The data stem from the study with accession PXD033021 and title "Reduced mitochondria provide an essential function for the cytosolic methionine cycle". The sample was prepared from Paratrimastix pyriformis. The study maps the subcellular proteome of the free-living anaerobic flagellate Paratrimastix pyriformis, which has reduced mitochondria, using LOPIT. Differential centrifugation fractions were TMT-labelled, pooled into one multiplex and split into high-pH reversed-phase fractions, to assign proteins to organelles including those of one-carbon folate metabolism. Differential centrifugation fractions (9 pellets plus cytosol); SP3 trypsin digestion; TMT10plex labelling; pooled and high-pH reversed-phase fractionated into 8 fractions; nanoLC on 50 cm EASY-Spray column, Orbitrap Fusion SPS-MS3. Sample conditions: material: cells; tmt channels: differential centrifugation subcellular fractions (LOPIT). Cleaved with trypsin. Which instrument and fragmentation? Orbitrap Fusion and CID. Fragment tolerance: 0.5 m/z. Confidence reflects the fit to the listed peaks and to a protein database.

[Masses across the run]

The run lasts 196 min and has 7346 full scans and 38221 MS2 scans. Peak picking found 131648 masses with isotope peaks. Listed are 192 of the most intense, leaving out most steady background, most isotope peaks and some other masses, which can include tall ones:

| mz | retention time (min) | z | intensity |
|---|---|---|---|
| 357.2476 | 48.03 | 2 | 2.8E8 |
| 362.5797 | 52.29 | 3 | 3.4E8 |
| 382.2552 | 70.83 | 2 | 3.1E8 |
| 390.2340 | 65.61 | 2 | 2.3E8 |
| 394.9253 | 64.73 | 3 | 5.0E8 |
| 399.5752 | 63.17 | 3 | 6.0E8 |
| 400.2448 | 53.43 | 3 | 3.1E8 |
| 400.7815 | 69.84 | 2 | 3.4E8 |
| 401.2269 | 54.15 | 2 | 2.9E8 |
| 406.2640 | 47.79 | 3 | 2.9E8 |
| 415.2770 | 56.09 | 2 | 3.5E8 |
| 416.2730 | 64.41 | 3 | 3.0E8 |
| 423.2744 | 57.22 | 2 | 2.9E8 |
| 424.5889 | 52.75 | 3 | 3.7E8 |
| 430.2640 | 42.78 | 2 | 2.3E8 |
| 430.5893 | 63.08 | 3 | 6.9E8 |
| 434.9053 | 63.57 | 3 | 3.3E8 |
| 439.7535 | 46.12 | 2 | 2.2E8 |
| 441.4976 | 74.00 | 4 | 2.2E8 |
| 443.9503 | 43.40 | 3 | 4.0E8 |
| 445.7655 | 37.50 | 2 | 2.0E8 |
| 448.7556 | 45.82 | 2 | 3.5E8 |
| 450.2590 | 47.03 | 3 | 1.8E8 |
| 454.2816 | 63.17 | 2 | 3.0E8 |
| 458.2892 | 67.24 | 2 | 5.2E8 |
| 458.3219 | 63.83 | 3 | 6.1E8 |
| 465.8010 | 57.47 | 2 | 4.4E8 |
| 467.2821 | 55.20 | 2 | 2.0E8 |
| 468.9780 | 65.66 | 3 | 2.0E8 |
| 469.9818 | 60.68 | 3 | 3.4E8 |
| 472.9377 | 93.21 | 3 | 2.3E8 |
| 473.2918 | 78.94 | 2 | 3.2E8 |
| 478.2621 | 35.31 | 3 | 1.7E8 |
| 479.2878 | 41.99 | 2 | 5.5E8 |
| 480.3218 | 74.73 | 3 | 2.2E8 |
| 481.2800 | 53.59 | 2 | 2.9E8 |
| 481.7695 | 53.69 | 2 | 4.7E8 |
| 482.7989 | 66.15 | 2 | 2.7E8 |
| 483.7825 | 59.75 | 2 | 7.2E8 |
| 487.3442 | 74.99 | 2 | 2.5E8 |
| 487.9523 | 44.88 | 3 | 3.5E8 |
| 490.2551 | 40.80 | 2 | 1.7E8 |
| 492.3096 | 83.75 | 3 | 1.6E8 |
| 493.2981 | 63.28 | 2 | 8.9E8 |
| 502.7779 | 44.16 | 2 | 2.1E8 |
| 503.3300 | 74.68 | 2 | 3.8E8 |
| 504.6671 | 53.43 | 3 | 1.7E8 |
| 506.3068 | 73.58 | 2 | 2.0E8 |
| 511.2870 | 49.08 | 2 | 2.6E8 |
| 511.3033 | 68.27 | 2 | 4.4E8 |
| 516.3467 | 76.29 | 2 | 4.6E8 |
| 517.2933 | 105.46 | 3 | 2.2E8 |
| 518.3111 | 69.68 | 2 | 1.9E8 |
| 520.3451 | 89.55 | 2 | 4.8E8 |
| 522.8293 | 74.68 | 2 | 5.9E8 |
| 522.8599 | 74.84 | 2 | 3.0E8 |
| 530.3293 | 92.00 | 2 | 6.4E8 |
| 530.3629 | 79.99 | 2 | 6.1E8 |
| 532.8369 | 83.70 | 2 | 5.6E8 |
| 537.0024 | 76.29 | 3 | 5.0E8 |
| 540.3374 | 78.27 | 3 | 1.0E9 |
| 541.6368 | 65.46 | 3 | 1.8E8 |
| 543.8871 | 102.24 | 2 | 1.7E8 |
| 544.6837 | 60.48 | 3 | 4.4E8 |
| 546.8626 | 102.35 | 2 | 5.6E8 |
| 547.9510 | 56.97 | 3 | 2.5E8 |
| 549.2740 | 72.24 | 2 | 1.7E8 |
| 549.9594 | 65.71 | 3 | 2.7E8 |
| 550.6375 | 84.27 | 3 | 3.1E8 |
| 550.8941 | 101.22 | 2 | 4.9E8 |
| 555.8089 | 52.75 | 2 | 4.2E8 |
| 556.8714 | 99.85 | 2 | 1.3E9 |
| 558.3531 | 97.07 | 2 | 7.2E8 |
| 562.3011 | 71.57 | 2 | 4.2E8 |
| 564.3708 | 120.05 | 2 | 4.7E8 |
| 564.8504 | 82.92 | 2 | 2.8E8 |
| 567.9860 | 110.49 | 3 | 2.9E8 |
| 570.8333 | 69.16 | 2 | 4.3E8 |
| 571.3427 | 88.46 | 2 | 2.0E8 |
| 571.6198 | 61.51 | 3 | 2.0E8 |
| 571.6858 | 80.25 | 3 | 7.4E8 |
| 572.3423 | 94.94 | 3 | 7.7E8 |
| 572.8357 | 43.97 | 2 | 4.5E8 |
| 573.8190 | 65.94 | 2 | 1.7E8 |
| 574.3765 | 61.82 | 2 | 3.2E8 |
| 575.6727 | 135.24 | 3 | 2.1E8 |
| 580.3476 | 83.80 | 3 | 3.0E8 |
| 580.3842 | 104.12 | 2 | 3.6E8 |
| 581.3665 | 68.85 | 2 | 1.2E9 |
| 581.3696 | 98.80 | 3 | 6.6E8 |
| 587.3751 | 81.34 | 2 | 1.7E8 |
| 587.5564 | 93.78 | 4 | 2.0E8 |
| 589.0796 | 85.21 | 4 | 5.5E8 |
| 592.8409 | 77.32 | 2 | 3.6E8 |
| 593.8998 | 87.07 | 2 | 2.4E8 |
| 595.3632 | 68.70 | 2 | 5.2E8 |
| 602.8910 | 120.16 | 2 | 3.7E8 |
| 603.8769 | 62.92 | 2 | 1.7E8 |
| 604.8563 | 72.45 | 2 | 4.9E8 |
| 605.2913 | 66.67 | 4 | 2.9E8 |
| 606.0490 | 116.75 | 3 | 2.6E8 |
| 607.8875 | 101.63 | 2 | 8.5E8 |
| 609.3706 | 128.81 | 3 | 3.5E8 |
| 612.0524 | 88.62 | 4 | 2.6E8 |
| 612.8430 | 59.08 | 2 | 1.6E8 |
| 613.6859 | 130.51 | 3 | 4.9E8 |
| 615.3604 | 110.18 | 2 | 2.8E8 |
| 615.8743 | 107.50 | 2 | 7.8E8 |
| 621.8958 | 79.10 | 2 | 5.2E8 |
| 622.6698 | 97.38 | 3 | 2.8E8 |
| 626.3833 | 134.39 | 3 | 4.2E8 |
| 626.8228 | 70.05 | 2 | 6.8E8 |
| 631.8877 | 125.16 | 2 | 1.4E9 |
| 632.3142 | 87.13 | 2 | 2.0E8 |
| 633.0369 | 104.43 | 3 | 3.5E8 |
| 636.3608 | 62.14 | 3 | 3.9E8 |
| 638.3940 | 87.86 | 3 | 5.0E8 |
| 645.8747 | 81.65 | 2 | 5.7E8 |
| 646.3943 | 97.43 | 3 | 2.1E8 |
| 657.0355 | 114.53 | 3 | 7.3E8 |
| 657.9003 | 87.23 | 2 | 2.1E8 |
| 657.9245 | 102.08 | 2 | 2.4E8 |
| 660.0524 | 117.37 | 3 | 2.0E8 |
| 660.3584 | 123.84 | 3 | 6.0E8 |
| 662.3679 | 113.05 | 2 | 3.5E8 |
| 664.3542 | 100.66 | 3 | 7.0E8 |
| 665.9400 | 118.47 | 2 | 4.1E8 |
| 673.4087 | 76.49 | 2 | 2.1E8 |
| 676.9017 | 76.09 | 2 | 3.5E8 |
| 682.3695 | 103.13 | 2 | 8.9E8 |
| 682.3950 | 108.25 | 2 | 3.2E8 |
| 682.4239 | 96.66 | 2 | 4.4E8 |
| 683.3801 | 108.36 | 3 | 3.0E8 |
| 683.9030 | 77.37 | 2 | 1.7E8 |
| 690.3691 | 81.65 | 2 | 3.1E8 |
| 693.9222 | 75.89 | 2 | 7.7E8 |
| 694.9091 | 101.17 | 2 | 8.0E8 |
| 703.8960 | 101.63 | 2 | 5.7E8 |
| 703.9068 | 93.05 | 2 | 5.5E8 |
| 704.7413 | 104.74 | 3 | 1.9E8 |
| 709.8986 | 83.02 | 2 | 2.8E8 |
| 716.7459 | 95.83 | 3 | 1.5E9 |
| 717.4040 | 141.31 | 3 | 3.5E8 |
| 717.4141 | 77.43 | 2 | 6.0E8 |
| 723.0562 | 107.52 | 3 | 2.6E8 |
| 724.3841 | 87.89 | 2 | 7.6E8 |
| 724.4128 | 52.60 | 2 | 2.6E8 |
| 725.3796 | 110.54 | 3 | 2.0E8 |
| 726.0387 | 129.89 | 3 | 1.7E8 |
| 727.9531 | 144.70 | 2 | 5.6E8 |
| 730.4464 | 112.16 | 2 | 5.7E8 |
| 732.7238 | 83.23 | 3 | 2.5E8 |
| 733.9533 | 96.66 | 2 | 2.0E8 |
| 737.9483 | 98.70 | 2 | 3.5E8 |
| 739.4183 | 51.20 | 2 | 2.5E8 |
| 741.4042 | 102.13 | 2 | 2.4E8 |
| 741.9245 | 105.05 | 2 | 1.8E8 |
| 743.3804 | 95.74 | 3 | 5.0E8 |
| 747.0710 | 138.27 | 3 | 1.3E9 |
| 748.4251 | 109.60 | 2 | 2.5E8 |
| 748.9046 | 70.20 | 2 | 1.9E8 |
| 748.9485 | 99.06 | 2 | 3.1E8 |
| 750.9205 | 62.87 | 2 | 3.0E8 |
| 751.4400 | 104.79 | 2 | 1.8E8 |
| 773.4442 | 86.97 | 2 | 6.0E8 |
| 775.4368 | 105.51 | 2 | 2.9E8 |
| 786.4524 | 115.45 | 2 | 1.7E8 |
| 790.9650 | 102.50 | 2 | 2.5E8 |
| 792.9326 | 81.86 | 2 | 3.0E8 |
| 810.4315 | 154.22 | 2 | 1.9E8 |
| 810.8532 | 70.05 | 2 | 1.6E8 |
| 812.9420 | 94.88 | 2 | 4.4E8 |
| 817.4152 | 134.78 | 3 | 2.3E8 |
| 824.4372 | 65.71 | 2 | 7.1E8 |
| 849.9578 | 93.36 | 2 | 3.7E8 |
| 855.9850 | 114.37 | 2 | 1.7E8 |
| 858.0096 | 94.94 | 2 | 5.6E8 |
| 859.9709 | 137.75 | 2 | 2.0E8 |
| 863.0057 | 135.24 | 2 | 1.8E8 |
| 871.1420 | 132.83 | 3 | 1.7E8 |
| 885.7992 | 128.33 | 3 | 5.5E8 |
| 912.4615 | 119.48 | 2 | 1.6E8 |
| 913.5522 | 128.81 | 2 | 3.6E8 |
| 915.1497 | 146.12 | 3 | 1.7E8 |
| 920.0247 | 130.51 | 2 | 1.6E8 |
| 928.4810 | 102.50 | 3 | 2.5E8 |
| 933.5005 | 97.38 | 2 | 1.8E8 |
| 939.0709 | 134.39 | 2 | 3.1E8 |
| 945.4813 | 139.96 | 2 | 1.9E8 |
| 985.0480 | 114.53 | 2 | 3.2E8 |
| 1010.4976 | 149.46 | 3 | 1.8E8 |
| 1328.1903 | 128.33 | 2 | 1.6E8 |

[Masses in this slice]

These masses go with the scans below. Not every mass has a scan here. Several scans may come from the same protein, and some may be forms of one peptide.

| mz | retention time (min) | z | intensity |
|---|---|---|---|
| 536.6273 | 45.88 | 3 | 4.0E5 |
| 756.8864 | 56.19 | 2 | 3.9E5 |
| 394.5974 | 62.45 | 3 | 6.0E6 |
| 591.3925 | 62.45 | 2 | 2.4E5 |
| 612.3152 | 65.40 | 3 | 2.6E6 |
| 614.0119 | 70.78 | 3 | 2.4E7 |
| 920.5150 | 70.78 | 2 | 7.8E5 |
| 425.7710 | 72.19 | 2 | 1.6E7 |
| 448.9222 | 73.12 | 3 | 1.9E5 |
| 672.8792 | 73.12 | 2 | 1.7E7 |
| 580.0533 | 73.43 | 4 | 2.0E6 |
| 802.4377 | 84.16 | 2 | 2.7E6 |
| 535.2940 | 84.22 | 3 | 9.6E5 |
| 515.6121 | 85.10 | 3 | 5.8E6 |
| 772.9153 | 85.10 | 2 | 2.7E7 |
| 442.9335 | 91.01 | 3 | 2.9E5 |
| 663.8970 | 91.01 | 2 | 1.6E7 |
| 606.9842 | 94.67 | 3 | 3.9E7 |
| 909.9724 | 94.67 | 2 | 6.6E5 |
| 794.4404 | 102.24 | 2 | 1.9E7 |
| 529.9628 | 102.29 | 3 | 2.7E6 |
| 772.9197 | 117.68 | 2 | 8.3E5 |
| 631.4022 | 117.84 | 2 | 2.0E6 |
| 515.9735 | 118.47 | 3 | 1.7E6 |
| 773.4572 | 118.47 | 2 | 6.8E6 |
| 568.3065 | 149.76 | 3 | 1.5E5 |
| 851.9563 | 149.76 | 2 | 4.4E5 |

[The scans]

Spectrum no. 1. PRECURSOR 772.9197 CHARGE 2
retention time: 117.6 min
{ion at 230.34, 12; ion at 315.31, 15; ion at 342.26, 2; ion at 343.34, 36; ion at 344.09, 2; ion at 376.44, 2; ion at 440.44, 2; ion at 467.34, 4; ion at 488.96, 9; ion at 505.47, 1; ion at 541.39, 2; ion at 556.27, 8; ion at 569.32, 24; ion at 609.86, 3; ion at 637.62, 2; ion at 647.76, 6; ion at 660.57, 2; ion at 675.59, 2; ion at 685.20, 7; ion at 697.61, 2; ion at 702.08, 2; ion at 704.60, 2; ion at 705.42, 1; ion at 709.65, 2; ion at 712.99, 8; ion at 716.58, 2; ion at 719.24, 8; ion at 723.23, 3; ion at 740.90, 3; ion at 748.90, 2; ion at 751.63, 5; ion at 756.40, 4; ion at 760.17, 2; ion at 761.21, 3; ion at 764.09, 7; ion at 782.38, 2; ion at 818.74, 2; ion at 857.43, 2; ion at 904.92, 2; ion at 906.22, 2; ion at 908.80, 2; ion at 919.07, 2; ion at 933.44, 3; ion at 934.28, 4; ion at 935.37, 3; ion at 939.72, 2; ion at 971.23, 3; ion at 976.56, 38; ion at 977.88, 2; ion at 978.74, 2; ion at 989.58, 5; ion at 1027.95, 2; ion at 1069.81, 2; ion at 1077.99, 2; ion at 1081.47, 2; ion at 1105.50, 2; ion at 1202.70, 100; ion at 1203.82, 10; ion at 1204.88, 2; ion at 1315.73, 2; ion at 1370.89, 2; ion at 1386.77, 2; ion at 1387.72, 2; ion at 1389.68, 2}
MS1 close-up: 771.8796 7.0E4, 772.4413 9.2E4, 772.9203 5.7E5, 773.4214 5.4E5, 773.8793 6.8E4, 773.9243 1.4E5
Fragment assignments: 315.31 a1, 343.34 b1, 488.96 y8^2+, 541.39 a3, 556.27 y4, 569.32 b3, 685.20 y5, 764.09 precursor-H2O^2+, 976.56 y8, 989.58 b7, 1202.70 y10, 1203.82 y10 isotope
Top candidate: [TMT6plex]-IPEPPPESFFR, probability 99%

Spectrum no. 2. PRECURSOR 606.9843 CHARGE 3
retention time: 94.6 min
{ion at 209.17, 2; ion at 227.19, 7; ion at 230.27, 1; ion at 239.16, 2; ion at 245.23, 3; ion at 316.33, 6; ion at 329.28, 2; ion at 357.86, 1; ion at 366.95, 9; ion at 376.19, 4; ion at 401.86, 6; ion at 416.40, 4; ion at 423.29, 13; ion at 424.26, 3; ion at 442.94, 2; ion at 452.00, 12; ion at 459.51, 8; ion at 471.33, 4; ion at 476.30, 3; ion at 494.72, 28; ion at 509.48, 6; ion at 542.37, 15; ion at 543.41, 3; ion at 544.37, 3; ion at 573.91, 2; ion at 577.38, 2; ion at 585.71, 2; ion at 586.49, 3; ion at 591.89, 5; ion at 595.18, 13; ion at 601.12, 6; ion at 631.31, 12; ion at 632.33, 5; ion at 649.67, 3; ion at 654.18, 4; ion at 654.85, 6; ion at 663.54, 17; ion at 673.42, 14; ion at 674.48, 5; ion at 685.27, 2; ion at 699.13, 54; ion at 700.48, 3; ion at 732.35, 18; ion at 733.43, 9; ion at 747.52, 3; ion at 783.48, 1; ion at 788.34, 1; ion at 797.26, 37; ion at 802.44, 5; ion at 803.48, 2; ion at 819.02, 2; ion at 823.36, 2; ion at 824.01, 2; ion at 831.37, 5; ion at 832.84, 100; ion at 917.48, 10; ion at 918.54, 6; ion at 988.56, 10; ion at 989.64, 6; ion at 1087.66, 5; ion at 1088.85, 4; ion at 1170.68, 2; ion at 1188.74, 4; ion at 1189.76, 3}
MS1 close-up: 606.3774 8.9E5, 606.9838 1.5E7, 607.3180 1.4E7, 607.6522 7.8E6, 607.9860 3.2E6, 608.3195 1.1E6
Fragment assignments: 209.17 y2-H2O, 227.19 y2, 316.33 y6^2+, 329.28 b1, 366.95 y7^2+, 416.40 y8^2+, 423.29 y4, 424.26 y4 isotope, 452.00 y9^2+, 459.51 b7^2+, 471.33 b3, 476.30 y5-H2O, 494.72 b8^2+, 509.48 y10^2+, 542.37 b4, 543.41 b4 isotope, 595.18 b10^2+, 631.31 y6, 632.33 y6 isotope, 663.54 b11^2+, 673.42 b5, 674.48 b5 isotope, 699.13 b12^2+, 732.35 y7, 733.43 y7 isotope, 747.52 b13^2+, 797.26 b14^2+, 802.44 b6, 803.48 b6 isotope, 831.37 y8, 832.84 b15^2+, 917.48 b7, 918.54 b7 isotope, 988.56 b8, 989.64 b8 isotope, 1087.66 b9, 1088.85 b9 isotope, 1170.68 b10-H2O, 1188.74 b10, 1189.76 b10 isotope
Top candidate: [TMT6plex]-VAAAMEDAVTHAPVAH, probability 99%

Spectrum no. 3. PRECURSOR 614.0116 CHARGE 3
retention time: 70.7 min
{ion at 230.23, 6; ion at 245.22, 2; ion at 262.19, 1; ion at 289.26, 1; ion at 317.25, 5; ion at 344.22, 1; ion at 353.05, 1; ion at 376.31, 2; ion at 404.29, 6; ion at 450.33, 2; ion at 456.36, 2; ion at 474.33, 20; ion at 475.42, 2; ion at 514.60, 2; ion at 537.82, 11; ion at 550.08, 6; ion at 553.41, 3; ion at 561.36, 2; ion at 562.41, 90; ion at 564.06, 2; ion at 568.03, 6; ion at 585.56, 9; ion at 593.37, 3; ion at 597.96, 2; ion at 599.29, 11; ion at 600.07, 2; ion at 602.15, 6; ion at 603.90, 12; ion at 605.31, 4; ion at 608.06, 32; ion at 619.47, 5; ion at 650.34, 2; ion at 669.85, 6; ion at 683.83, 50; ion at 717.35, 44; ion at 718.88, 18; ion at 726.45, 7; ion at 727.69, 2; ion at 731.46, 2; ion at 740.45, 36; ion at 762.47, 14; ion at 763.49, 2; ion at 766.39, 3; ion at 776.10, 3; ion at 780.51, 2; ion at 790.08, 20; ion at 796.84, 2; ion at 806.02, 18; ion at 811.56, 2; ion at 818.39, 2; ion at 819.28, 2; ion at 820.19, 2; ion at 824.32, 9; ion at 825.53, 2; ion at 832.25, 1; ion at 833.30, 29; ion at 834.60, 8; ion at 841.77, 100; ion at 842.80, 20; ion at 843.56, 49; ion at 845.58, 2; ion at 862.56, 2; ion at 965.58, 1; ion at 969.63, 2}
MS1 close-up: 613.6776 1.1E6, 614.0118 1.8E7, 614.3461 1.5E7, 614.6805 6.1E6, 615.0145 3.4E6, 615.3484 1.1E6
Fragment assignments: 245.22 y2-NH3, 317.25 b1, 376.31 a2, 404.29 b2, 456.36 y4-H2O, 474.33 y4, 475.42 y4 isotope, 537.82 b6^2+, 553.41 y7-H2O^2+, 562.41 y7^2+, 608.06 precursor-H2O^3+, 619.47 b7^2+, 683.83 b8^2+, 717.35 b5, 718.88 y10^2+, 731.46 b9-H2O^2+, 740.45 b9^2+, 762.47 y11^2+, 766.39 y6, 790.08 b10^2+, 833.30 b11^2+
Top candidate: [TMT6plex]-SSPTDK[TMT6plex]YELVSR, probability 99%

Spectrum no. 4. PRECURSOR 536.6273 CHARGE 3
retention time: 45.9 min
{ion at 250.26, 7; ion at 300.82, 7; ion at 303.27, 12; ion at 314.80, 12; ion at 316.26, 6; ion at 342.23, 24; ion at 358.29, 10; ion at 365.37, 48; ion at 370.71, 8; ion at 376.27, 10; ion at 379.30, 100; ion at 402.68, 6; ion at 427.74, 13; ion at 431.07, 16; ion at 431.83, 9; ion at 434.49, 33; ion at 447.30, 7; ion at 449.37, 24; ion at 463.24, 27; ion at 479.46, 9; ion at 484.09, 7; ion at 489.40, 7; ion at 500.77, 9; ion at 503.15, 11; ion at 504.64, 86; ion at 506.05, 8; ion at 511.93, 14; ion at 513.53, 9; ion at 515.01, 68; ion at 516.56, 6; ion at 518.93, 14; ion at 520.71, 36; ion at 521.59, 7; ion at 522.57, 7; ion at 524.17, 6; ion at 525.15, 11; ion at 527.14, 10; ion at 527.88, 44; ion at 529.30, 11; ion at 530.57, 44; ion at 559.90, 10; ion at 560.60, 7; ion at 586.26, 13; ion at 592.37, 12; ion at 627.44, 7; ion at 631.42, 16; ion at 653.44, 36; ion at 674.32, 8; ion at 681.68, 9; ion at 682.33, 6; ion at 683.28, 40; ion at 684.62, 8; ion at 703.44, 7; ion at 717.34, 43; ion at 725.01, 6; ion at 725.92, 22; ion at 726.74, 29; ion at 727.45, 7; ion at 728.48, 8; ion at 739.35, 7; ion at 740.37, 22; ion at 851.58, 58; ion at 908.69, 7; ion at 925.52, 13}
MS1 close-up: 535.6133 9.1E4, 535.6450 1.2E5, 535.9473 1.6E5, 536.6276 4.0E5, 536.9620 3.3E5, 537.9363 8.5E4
Fragment assignments: 250.26 b2^2+, 303.27 y3, 314.80 b3^2+, 342.23 y7^2+, 379.30 b4^2+, 427.74 b5^2+, 463.24 b6^2+, 511.93 b7^2+, 529.30 y5, 530.57 precursor-H2O^3+, 586.26 y6, 653.44 b10^2+, 683.28 y7, 717.34 b12^2+, 739.35 b4-H2O, 740.37 b4-NH3, 851.58 y9, 925.52 b6
Top candidate: [TMT6plex]-IREEPAPGPEGAR, probability 99%

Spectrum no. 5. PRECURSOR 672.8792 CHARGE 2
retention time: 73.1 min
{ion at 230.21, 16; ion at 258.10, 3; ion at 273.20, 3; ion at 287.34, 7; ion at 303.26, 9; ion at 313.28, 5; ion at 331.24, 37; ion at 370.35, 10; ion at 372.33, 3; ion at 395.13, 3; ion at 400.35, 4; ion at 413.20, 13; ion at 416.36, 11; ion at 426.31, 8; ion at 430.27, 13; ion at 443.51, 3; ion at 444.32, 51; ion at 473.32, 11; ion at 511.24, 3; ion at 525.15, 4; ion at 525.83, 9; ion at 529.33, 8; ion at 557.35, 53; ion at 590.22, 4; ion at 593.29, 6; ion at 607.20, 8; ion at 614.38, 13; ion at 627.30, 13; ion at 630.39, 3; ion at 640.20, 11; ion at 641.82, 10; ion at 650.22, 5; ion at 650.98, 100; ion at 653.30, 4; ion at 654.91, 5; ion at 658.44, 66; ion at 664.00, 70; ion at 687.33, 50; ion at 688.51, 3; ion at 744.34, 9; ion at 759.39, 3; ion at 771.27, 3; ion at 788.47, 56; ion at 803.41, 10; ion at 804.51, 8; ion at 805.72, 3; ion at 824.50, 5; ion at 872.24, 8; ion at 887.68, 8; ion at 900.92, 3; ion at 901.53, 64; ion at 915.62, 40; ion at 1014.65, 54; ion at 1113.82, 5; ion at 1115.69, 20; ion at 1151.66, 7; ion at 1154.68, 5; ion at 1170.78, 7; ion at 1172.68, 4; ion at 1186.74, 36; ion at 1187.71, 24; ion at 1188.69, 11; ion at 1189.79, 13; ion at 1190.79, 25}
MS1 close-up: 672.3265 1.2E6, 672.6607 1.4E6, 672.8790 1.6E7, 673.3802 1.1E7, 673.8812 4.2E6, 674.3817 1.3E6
Fragment assignments: 303.26 a1, 331.24 b1, 413.20 y4-NH3, 416.36 a2, 426.31 b2-H2O, 430.27 y4, 444.32 b2, 529.33 a3, 557.35 b3, 590.22 y5, 630.39 a4, 658.44 b4, 664.00 precursor-H2O^2+, 687.33 y6, 688.51 y6 isotope, 771.27 y7-NH3, 788.47 y7, 901.53 y8, 915.62 b6, 1014.65 y9, 1170.78 b9
Top candidate: [TMT6plex]-TIITPC[Carbamidomethyl]PTGR, probability 99%

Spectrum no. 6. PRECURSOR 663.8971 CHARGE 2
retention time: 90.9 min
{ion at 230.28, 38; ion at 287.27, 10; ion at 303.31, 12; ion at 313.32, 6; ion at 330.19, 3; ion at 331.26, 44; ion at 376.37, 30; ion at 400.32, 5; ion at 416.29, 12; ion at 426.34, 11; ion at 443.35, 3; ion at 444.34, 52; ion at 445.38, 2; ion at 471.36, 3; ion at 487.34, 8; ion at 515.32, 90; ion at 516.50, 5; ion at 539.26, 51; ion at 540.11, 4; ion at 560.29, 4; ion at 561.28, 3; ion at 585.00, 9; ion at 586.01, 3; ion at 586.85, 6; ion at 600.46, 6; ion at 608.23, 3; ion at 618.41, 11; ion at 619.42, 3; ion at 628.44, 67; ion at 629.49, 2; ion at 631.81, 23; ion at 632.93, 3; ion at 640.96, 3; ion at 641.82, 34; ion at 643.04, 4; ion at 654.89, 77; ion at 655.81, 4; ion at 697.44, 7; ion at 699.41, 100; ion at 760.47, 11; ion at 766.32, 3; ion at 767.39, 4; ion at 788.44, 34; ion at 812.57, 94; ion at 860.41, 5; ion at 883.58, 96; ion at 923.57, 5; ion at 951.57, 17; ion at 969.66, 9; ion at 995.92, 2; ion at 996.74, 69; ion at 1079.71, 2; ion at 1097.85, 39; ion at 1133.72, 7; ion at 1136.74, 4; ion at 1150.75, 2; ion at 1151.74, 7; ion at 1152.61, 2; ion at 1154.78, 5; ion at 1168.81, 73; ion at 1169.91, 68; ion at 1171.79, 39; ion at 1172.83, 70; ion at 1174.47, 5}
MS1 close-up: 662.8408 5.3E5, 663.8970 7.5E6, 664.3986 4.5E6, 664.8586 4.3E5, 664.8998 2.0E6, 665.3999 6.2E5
Fragment assignments: 303.31 a1, 331.26 b1, 376.37 y1, 416.29 a2, 426.34 b2-H2O, 444.34 b2, 445.38 b2 isotope, 487.34 a3, 515.32 b3, 516.50 b3 isotope, 539.26 y2, 540.11 y2 isotope, 600.46 a4, 628.44 b4, 629.49 b4 isotope, 654.89 precursor-H2O^2+, 699.41 y3, 760.47 a5, 788.44 b5, 812.57 y4, 883.58 y5, 923.57 a6, 951.57 b6, 996.74 y6
Top candidate: [TMT6plex]-TLALC[Carbamidomethyl]YK[TMT6plex], probability 99%

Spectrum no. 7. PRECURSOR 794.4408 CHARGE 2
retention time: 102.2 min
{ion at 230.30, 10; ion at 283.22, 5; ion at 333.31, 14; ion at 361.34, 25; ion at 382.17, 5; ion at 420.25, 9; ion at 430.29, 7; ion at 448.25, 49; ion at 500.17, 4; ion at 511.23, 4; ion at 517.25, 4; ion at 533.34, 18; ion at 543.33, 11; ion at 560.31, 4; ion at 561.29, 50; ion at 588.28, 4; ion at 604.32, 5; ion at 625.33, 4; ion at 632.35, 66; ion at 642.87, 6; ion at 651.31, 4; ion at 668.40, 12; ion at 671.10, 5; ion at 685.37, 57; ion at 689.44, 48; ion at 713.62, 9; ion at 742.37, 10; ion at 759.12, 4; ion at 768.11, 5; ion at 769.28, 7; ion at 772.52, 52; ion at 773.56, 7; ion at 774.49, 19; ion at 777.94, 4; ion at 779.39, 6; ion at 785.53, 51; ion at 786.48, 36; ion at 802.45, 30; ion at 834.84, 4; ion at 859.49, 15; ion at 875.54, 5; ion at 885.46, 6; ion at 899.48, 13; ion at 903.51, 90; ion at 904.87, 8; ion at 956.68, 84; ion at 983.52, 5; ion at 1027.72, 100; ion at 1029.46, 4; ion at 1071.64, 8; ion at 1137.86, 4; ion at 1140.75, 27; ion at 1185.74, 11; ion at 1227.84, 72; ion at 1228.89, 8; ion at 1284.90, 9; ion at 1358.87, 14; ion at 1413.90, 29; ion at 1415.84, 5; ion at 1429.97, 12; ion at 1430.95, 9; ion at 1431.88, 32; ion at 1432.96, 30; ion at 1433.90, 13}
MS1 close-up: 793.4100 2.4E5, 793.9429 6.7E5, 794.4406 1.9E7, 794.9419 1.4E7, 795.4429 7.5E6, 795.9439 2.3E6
Fragment assignments: 333.31 a1, 361.34 b1, 420.25 a2, 430.29 b2-H2O, 448.25 b2, 500.17 y4-NH3, 517.25 y4, 533.34 a3, 543.33 b3-H2O, 561.29 b3, 588.28 y5, 604.32 a4, 632.35 b4, 668.40 y6-NH3, 685.37 y6, 689.44 b5, 774.49 a6, 785.53 precursor-H2O^2+, 786.48 y7, 802.45 b6, 875.54 a7, 885.46 b7-H2O, 899.48 y8, 903.51 b7, 956.68 y9, 1027.72 y10, 1071.64 b9, 1140.75 y11, 1185.74 b10, 1227.84 y12, 1228.89 y12 isotope, 1284.90 b11, 1413.90 b12
Top candidate: [TMT6plex]-MSIAGLTPANVER, probability 99%

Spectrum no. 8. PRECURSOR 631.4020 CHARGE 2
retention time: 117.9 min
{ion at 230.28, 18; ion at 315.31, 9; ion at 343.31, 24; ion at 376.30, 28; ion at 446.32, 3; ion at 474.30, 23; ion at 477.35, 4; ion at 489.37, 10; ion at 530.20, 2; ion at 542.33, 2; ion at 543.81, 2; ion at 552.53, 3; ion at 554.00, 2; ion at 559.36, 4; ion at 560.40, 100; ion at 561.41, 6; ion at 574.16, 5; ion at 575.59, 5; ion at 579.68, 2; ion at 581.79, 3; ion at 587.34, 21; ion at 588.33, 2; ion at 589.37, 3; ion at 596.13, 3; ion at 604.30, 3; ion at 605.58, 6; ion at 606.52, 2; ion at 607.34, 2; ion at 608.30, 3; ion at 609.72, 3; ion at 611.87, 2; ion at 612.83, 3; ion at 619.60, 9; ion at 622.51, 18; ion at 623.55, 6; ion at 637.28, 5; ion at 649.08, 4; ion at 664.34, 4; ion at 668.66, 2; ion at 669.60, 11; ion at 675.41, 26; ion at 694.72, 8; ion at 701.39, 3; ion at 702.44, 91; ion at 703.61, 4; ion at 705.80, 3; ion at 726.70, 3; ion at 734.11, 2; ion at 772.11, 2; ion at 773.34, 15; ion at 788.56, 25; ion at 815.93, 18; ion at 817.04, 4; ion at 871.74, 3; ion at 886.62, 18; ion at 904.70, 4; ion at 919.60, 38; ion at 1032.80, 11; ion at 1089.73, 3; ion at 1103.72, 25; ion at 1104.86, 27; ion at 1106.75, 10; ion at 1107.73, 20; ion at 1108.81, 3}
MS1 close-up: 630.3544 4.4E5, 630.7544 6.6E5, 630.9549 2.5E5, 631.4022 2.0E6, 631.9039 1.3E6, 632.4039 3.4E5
Fragment assignments: 315.31 a1, 343.31 b1, 376.30 y1, 446.32 a2, 474.30 b2, 489.37 y2, 542.33 y3-H2O, 559.36 a3, 560.40 y3, 561.41 y3 isotope, 587.34 b3, 588.33 b3 isotope, 622.51 precursor-H2O^2+, 675.41 y4, 702.44 b4, 703.61 b4 isotope, 773.34 b5, 788.56 y5, 886.62 b6, 919.60 y6
Top candidate: [TMT6plex]-LMLDALK[TMT6plex], probability 99%

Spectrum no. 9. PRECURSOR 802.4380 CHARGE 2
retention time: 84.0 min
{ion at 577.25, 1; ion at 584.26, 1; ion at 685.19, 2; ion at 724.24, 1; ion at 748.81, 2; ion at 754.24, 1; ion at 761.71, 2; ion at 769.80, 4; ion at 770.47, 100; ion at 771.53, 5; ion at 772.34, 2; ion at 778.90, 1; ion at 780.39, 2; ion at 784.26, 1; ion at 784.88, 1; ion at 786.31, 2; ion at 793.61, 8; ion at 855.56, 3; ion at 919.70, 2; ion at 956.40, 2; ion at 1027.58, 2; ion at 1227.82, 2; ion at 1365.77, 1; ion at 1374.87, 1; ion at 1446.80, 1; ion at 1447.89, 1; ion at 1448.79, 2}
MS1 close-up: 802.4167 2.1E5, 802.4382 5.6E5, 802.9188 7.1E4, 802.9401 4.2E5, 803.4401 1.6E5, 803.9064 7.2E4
Fragment assignments: 793.61 precursor-H2O^2+, 919.70 b7, 1027.58 y10
Top candidate: [TMT6plex]-M[Oxidation]SIAGLTPANVER, probability 90%

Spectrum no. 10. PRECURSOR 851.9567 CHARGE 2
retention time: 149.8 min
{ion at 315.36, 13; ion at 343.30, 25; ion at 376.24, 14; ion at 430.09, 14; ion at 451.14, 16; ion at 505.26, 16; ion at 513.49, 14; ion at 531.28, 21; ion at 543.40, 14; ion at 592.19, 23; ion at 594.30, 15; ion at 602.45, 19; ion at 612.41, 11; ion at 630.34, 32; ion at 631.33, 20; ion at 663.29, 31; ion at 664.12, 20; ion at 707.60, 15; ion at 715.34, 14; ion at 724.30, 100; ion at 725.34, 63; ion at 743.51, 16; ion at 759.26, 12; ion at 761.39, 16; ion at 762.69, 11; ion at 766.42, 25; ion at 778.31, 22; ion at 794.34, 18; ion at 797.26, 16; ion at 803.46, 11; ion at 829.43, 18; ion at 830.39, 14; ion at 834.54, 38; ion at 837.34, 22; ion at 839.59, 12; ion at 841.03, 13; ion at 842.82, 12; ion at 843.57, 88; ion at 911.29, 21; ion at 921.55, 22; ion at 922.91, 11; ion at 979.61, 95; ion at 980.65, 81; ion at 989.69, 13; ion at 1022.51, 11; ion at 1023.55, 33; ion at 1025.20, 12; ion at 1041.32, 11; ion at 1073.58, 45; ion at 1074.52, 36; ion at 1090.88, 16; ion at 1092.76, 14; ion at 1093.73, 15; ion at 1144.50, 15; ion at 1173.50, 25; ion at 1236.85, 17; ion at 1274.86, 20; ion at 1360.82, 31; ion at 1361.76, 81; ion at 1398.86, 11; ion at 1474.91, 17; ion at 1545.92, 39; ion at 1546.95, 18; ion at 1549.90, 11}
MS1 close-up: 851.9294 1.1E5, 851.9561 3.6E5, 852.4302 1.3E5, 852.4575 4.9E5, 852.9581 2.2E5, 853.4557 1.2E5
Fragment assignments: 315.36 a1, 343.30 b1, 430.09 b2, 513.49 b3-H2O, 531.28 b3, 594.30 y5-NH3, 602.45 a4, 612.41 b4-H2O, 630.34 b4, 724.30 y6, 839.59 y7, 842.82 precursor-H2O^2+, 979.61 b7, 1073.58 y9, 1074.52 y9 isotope, 1092.76 b8, 1360.82 y12
Top candidate: [TMT6plex]-ISTVYADIFSAMR, probability 99%

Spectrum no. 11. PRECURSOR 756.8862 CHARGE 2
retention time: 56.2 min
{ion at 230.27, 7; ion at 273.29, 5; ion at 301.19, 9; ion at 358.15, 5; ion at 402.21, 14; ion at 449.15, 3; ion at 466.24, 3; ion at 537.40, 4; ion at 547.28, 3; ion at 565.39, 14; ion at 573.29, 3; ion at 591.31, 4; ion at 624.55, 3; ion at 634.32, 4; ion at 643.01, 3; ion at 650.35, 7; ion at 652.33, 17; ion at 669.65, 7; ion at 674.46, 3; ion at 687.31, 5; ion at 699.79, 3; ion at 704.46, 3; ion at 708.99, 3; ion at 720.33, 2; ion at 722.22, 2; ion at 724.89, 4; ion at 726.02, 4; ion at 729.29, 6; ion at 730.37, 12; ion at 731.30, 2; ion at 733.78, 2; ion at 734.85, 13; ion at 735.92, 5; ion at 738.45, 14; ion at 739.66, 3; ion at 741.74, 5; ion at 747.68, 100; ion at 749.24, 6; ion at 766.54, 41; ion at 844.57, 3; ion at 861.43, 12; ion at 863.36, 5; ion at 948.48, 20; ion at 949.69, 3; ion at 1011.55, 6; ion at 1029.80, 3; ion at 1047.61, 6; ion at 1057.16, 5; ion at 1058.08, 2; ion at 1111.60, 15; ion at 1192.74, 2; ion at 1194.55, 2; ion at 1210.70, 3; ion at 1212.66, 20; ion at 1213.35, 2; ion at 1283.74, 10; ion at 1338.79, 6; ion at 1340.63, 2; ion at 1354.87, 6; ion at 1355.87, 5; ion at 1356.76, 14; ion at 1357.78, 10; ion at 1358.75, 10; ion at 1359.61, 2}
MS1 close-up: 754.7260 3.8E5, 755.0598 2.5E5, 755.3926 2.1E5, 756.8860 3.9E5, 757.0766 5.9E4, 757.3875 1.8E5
Fragment assignments: 273.29 a1, 301.19 b1, 402.21 b2, 466.24 y4, 537.40 a3, 565.39 b3, 624.55 a4, 634.32 b4-H2O, 650.35 y6, 652.33 b4, 729.29 y7-H2O, 730.37 y7-NH3, 731.30 y7-NH3 isotope, 738.45 a5, 766.54 b5, 844.57 y8-NH3, 861.43 y8, 863.36 b6, 948.48 y9, 1047.61 b8, 1111.60 y10, 1192.74 b9-H2O, 1194.55 y11-H2O, 1210.70 b9, 1212.66 y11, 1338.79 b11
Top candidate: [TMT6plex]-ATYSNPPSYGAR, probability 99%

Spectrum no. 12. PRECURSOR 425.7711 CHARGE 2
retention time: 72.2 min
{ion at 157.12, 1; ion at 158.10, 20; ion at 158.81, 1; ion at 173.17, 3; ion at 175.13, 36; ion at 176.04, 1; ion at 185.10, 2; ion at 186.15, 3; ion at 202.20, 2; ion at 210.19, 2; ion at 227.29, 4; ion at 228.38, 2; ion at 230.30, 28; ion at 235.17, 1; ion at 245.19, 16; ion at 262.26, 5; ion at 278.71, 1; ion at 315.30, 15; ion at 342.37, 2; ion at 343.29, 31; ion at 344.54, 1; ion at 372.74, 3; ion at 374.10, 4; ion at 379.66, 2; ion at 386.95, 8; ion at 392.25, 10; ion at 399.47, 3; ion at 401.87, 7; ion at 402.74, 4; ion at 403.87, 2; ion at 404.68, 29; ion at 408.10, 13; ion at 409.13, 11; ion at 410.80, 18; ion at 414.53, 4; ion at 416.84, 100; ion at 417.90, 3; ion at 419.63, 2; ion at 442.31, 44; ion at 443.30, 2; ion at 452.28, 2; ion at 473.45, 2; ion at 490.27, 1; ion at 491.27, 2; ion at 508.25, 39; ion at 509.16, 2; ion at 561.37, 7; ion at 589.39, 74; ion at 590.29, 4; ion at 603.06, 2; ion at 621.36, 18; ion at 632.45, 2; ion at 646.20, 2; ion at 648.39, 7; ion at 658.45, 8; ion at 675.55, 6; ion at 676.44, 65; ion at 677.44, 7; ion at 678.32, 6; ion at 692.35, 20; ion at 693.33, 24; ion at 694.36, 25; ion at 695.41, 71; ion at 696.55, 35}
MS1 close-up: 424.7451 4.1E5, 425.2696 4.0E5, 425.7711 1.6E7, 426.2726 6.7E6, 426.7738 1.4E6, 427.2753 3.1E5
Fragment assignments: none
Top candidate: no peptide assigned

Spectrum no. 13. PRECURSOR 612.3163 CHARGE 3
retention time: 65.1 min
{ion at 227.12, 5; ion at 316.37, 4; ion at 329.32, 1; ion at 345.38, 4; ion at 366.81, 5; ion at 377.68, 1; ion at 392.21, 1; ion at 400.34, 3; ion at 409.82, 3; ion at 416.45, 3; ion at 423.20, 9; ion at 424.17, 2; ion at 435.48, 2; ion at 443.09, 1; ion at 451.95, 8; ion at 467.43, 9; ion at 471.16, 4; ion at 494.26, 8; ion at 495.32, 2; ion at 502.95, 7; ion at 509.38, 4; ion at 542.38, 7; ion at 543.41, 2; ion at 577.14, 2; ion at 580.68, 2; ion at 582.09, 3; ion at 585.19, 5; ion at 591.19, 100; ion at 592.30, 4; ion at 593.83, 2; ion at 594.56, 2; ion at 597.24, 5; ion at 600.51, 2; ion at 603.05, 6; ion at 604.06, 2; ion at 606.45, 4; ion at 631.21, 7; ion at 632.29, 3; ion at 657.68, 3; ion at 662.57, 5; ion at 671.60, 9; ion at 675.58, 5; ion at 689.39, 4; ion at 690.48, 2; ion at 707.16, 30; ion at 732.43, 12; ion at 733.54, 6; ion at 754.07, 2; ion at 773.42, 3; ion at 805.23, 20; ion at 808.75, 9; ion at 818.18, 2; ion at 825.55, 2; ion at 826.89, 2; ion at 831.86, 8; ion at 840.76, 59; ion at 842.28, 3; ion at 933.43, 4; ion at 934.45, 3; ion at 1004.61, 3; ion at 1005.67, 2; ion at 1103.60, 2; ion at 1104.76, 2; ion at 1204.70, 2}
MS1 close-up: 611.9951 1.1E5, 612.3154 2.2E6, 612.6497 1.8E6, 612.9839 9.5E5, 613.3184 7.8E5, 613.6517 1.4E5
Compared with scan 2, this peptide measures about 16.00 Da heavier. Shared peaks include that scan's y2, y4, y6^2+, y7, y7^2+, y8^2+, y9^2+ and y10^2+. Moved by the same mass, divided by the ion's charge: scan 2's b5 to 689.39, b7 to 933.43, b7^2+ to 467.43, b8 to 1004.61, b9 to 1103.60.
Fragment assignments: 227.12 y2, 316.37 y6^2+, 366.81 y7^2+, 400.34 b2, 416.45 y8^2+, 423.20 y4, 424.17 y4 isotope, 451.95 y9^2+, 467.43 b7^2+, 494.26 y5, 495.32 y5 isotope, 509.38 y10^2+, 542.38 b4, 671.60 b11^2+, 689.39 b5, 690.48 b5 isotope, 707.16 b12^2+, 732.43 y7, 733.54 y7 isotope, 805.23 b14^2+, 840.76 b15^2+, 933.43 b7, 1004.61 b8, 1005.67 b8 isotope, 1103.60 b9, 1204.70 b10
Top candidate: [TMT6plex]-VAAAM[Oxidation]EDAVTHAPVAH, probability 99%

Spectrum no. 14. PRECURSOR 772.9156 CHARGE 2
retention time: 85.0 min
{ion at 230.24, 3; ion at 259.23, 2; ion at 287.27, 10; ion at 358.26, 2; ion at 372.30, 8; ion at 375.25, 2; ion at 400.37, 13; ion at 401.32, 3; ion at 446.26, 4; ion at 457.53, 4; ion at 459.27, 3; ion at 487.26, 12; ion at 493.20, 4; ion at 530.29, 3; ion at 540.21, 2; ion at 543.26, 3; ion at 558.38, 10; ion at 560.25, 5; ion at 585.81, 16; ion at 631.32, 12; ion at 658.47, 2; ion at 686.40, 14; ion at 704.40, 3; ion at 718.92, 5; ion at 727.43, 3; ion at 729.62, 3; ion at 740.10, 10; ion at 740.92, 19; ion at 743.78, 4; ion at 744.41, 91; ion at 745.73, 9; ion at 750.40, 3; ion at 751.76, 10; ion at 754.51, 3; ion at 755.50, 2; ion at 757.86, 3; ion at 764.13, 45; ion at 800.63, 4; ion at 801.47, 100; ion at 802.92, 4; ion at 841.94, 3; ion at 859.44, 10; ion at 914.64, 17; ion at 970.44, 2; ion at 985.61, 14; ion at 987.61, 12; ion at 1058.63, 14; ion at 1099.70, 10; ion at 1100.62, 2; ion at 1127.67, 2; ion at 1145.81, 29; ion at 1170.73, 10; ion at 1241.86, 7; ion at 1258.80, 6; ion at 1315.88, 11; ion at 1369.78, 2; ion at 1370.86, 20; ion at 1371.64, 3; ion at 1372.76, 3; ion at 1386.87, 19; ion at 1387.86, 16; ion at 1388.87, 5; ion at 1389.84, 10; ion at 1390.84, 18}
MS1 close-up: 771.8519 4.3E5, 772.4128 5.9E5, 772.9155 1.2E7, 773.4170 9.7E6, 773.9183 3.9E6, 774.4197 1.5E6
Fragment assignments: 259.23 a1, 287.27 b1, 358.26 y3-NH3, 372.30 a2, 375.25 y3, 400.37 b2, 401.32 b2 isotope, 446.26 y4, 459.27 a3, 487.26 b3, 543.26 y5-NH3, 558.38 b4, 560.25 y5, 631.32 y6, 658.47 a5, 686.40 b5, 727.43 y7-NH3, 744.41 y7, 764.13 precursor-H2O^2+, 801.47 b6, 859.44 y8, 914.64 b7, 970.44 y9-NH3, 985.61 b8, 987.61 y9, 1058.63 y10, 1099.70 b9, 1100.62 b9 isotope, 1127.67 y11-H2O, 1145.81 y11, 1170.73 b10, 1241.86 b11, 1258.80 y12, 1370.86 b12
Top candidate: [TMT6plex]-GLSAQDIANAAER, probability 99%

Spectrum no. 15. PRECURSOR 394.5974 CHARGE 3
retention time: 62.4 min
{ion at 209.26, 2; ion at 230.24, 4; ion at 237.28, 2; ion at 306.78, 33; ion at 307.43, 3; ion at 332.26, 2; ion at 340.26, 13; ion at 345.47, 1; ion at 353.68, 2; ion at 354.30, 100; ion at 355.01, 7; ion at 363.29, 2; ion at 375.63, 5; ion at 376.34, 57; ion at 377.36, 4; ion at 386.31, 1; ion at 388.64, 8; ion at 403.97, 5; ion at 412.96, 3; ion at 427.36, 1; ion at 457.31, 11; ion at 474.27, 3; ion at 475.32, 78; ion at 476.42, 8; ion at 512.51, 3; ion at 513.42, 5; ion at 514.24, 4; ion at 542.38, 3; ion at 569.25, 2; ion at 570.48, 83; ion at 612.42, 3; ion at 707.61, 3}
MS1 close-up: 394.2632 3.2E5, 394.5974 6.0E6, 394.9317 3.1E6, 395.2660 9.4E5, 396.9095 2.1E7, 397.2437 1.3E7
Fragment assignments: 306.78 y3^2+, 354.30 b5^2+, 363.29 y4^2+, 376.34 y1, 377.36 y1 isotope, 386.31 b2, 403.97 b6^2+, 457.31 b3, 475.32 y2, 476.42 y2 isotope, 570.48 b4, 612.42 y3, 707.61 b5
Top candidate: [TMT6plex]-VGALHVK[TMT6plex], probability 99%

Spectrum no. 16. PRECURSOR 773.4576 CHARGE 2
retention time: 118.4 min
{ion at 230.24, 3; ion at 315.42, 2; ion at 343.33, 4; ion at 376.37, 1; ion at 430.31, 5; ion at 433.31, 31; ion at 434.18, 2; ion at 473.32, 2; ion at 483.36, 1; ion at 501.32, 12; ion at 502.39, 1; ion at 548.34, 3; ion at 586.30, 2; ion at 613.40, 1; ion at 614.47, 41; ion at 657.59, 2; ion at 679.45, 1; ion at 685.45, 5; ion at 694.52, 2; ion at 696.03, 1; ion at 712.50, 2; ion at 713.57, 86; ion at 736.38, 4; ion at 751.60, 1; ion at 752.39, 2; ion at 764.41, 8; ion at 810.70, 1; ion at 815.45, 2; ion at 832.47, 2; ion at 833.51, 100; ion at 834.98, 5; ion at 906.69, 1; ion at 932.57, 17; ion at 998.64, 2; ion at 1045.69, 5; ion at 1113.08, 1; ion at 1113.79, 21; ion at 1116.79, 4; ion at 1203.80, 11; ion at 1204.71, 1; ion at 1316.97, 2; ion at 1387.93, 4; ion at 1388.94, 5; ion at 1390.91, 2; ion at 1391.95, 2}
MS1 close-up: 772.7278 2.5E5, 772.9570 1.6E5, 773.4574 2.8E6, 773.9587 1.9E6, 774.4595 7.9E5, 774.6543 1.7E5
Fragment assignments: 343.33 b1, 376.37 y1, 430.31 b2, 433.31 y2, 434.18 y2 isotope, 473.32 a3, 483.36 b3-H2O, 501.32 b3, 502.39 b3 isotope, 548.34 y3, 614.47 b4, 679.45 y4, 685.45 a5, 713.57 b5, 736.38 y5, 764.41 precursor-H2O^2+, 815.45 y6-H2O, 833.51 y6, 932.57 y7, 998.64 b8, 1045.69 y8, 1113.79 b9, 1116.79 y9, 1203.80 y10, 1204.71 y10 isotope
Top candidate: [TMT6plex]-LSALVPGMDGK[TMT6plex], probability 99%

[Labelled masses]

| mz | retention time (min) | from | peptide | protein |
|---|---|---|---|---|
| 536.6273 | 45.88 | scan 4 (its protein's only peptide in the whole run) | [TMT6plex]-IREEPAPGPEGAR | Calcineurin-like phosphoesterase domain-containing protein (A0ABQ8UES6) (rests on one peptide) |
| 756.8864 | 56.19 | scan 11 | [TMT6plex]-ATYSNPPSYGAR | Aspartate aminotransferase (A0ABQ8UXL7) |
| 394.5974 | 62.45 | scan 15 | [TMT6plex]-VGALHVK[TMT6plex] | Aspartate aminotransferase (A0ABQ8UXL7) |
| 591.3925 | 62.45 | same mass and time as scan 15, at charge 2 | [TMT6plex]-VGALHVK[TMT6plex] | Aspartate aminotransferase (A0ABQ8UXL7) |
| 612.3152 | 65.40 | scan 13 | [TMT6plex]-VAAAM[Oxidation]EDAVTHAPVAH | Aspartate aminotransferase (A0ABQ8UXL7) |
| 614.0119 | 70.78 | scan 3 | [TMT6plex]-SSPTDK[TMT6plex]YELVSR | Ion-transporting P-type ATPase (A0ABQ8UUE7) |
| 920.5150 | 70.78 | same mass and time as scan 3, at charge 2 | [TMT6plex]-SSPTDK[TMT6plex]YELVSR | Ion-transporting P-type ATPase (A0ABQ8UUE7) |
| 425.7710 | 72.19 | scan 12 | unassigned | - |
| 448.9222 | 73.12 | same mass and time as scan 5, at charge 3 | [TMT6plex]-TIITPC[Carbamidomethyl]PTGR | Ion-transporting P-type ATPase (A0ABQ8UUE7) |
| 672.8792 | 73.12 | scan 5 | [TMT6plex]-TIITPC[Carbamidomethyl]PTGR | Ion-transporting P-type ATPase (A0ABQ8UUE7) |
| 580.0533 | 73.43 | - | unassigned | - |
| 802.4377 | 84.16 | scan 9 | [TMT6plex]-M[Oxidation]SIAGLTPANVER | Aspartate aminotransferase (A0ABQ8UXL7) |
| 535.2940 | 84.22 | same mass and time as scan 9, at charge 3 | [TMT6plex]-M[Oxidation]SIAGLTPANVER | Aspartate aminotransferase (A0ABQ8UXL7) |
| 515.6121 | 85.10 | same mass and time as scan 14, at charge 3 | [TMT6plex]-GLSAQDIANAAER | Ion-transporting P-type ATPase (A0ABQ8UUE7) |
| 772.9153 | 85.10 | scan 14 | [TMT6plex]-GLSAQDIANAAER | Ion-transporting P-type ATPase (A0ABQ8UUE7) |
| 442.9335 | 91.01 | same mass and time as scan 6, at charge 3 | [TMT6plex]-TLALC[Carbamidomethyl]YK[TMT6plex] | Ion-transporting P-type ATPase (A0ABQ8UUE7) |
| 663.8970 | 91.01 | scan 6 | [TMT6plex]-TLALC[Carbamidomethyl]YK[TMT6plex] | Ion-transporting P-type ATPase (A0ABQ8UUE7) |
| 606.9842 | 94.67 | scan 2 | [TMT6plex]-VAAAMEDAVTHAPVAH | Aspartate aminotransferase (A0ABQ8UXL7) |
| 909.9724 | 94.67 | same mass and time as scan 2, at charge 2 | [TMT6plex]-VAAAMEDAVTHAPVAH | Aspartate aminotransferase (A0ABQ8UXL7) |
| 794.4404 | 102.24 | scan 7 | [TMT6plex]-MSIAGLTPANVER | Aspartate aminotransferase (A0ABQ8UXL7) |
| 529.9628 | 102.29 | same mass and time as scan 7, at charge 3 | [TMT6plex]-MSIAGLTPANVER | Aspartate aminotransferase (A0ABQ8UXL7) |
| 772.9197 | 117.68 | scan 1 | [TMT6plex]-IPEPPPESFFR | Ion-transporting P-type ATPase (A0ABQ8UUE7) |
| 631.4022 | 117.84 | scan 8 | [TMT6plex]-LMLDALK[TMT6plex] | Ion-transporting P-type ATPase (A0ABQ8UUE7) |
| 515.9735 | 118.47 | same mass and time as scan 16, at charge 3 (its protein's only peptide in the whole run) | [TMT6plex]-LSALVPGMDGK[TMT6plex] | Lipoprotein (A0ABQ8UA65) (rests on one peptide) |
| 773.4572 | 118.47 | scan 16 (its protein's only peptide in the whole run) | [TMT6plex]-LSALVPGMDGK[TMT6plex] | Lipoprotein (A0ABQ8UA65) (rests on one peptide) |
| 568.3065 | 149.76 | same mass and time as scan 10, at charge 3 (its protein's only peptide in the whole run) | [TMT6plex]-ISTVYADIFSAMR | Divalent Anion:Na+ Symporter (A0ABQ8UB76) (rests on one peptide) |
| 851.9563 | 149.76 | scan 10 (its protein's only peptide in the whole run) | [TMT6plex]-ISTVYADIFSAMR | Divalent Anion:Na+ Symporter (A0ABQ8UB76) (rests on one peptide) |

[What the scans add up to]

- Scans 1, 3, 5, 6, 8 and 14: 6 peptides of Ion-transporting P-type ATPase (PAPYR_761, A0ABQ8UUE7). These scans cover residues 4-13, 53-65, 74-91, 572-578 and 679-690 of its 1045 residues.
- Scans 2, 7, 9, 11, 13 and 15: 4 peptides of Aspartate aminotransferase (PAPYR_930, A0ABQ8UXL7). These scans cover residues 268-274, 294-305 and 388-416 of its 416 residues.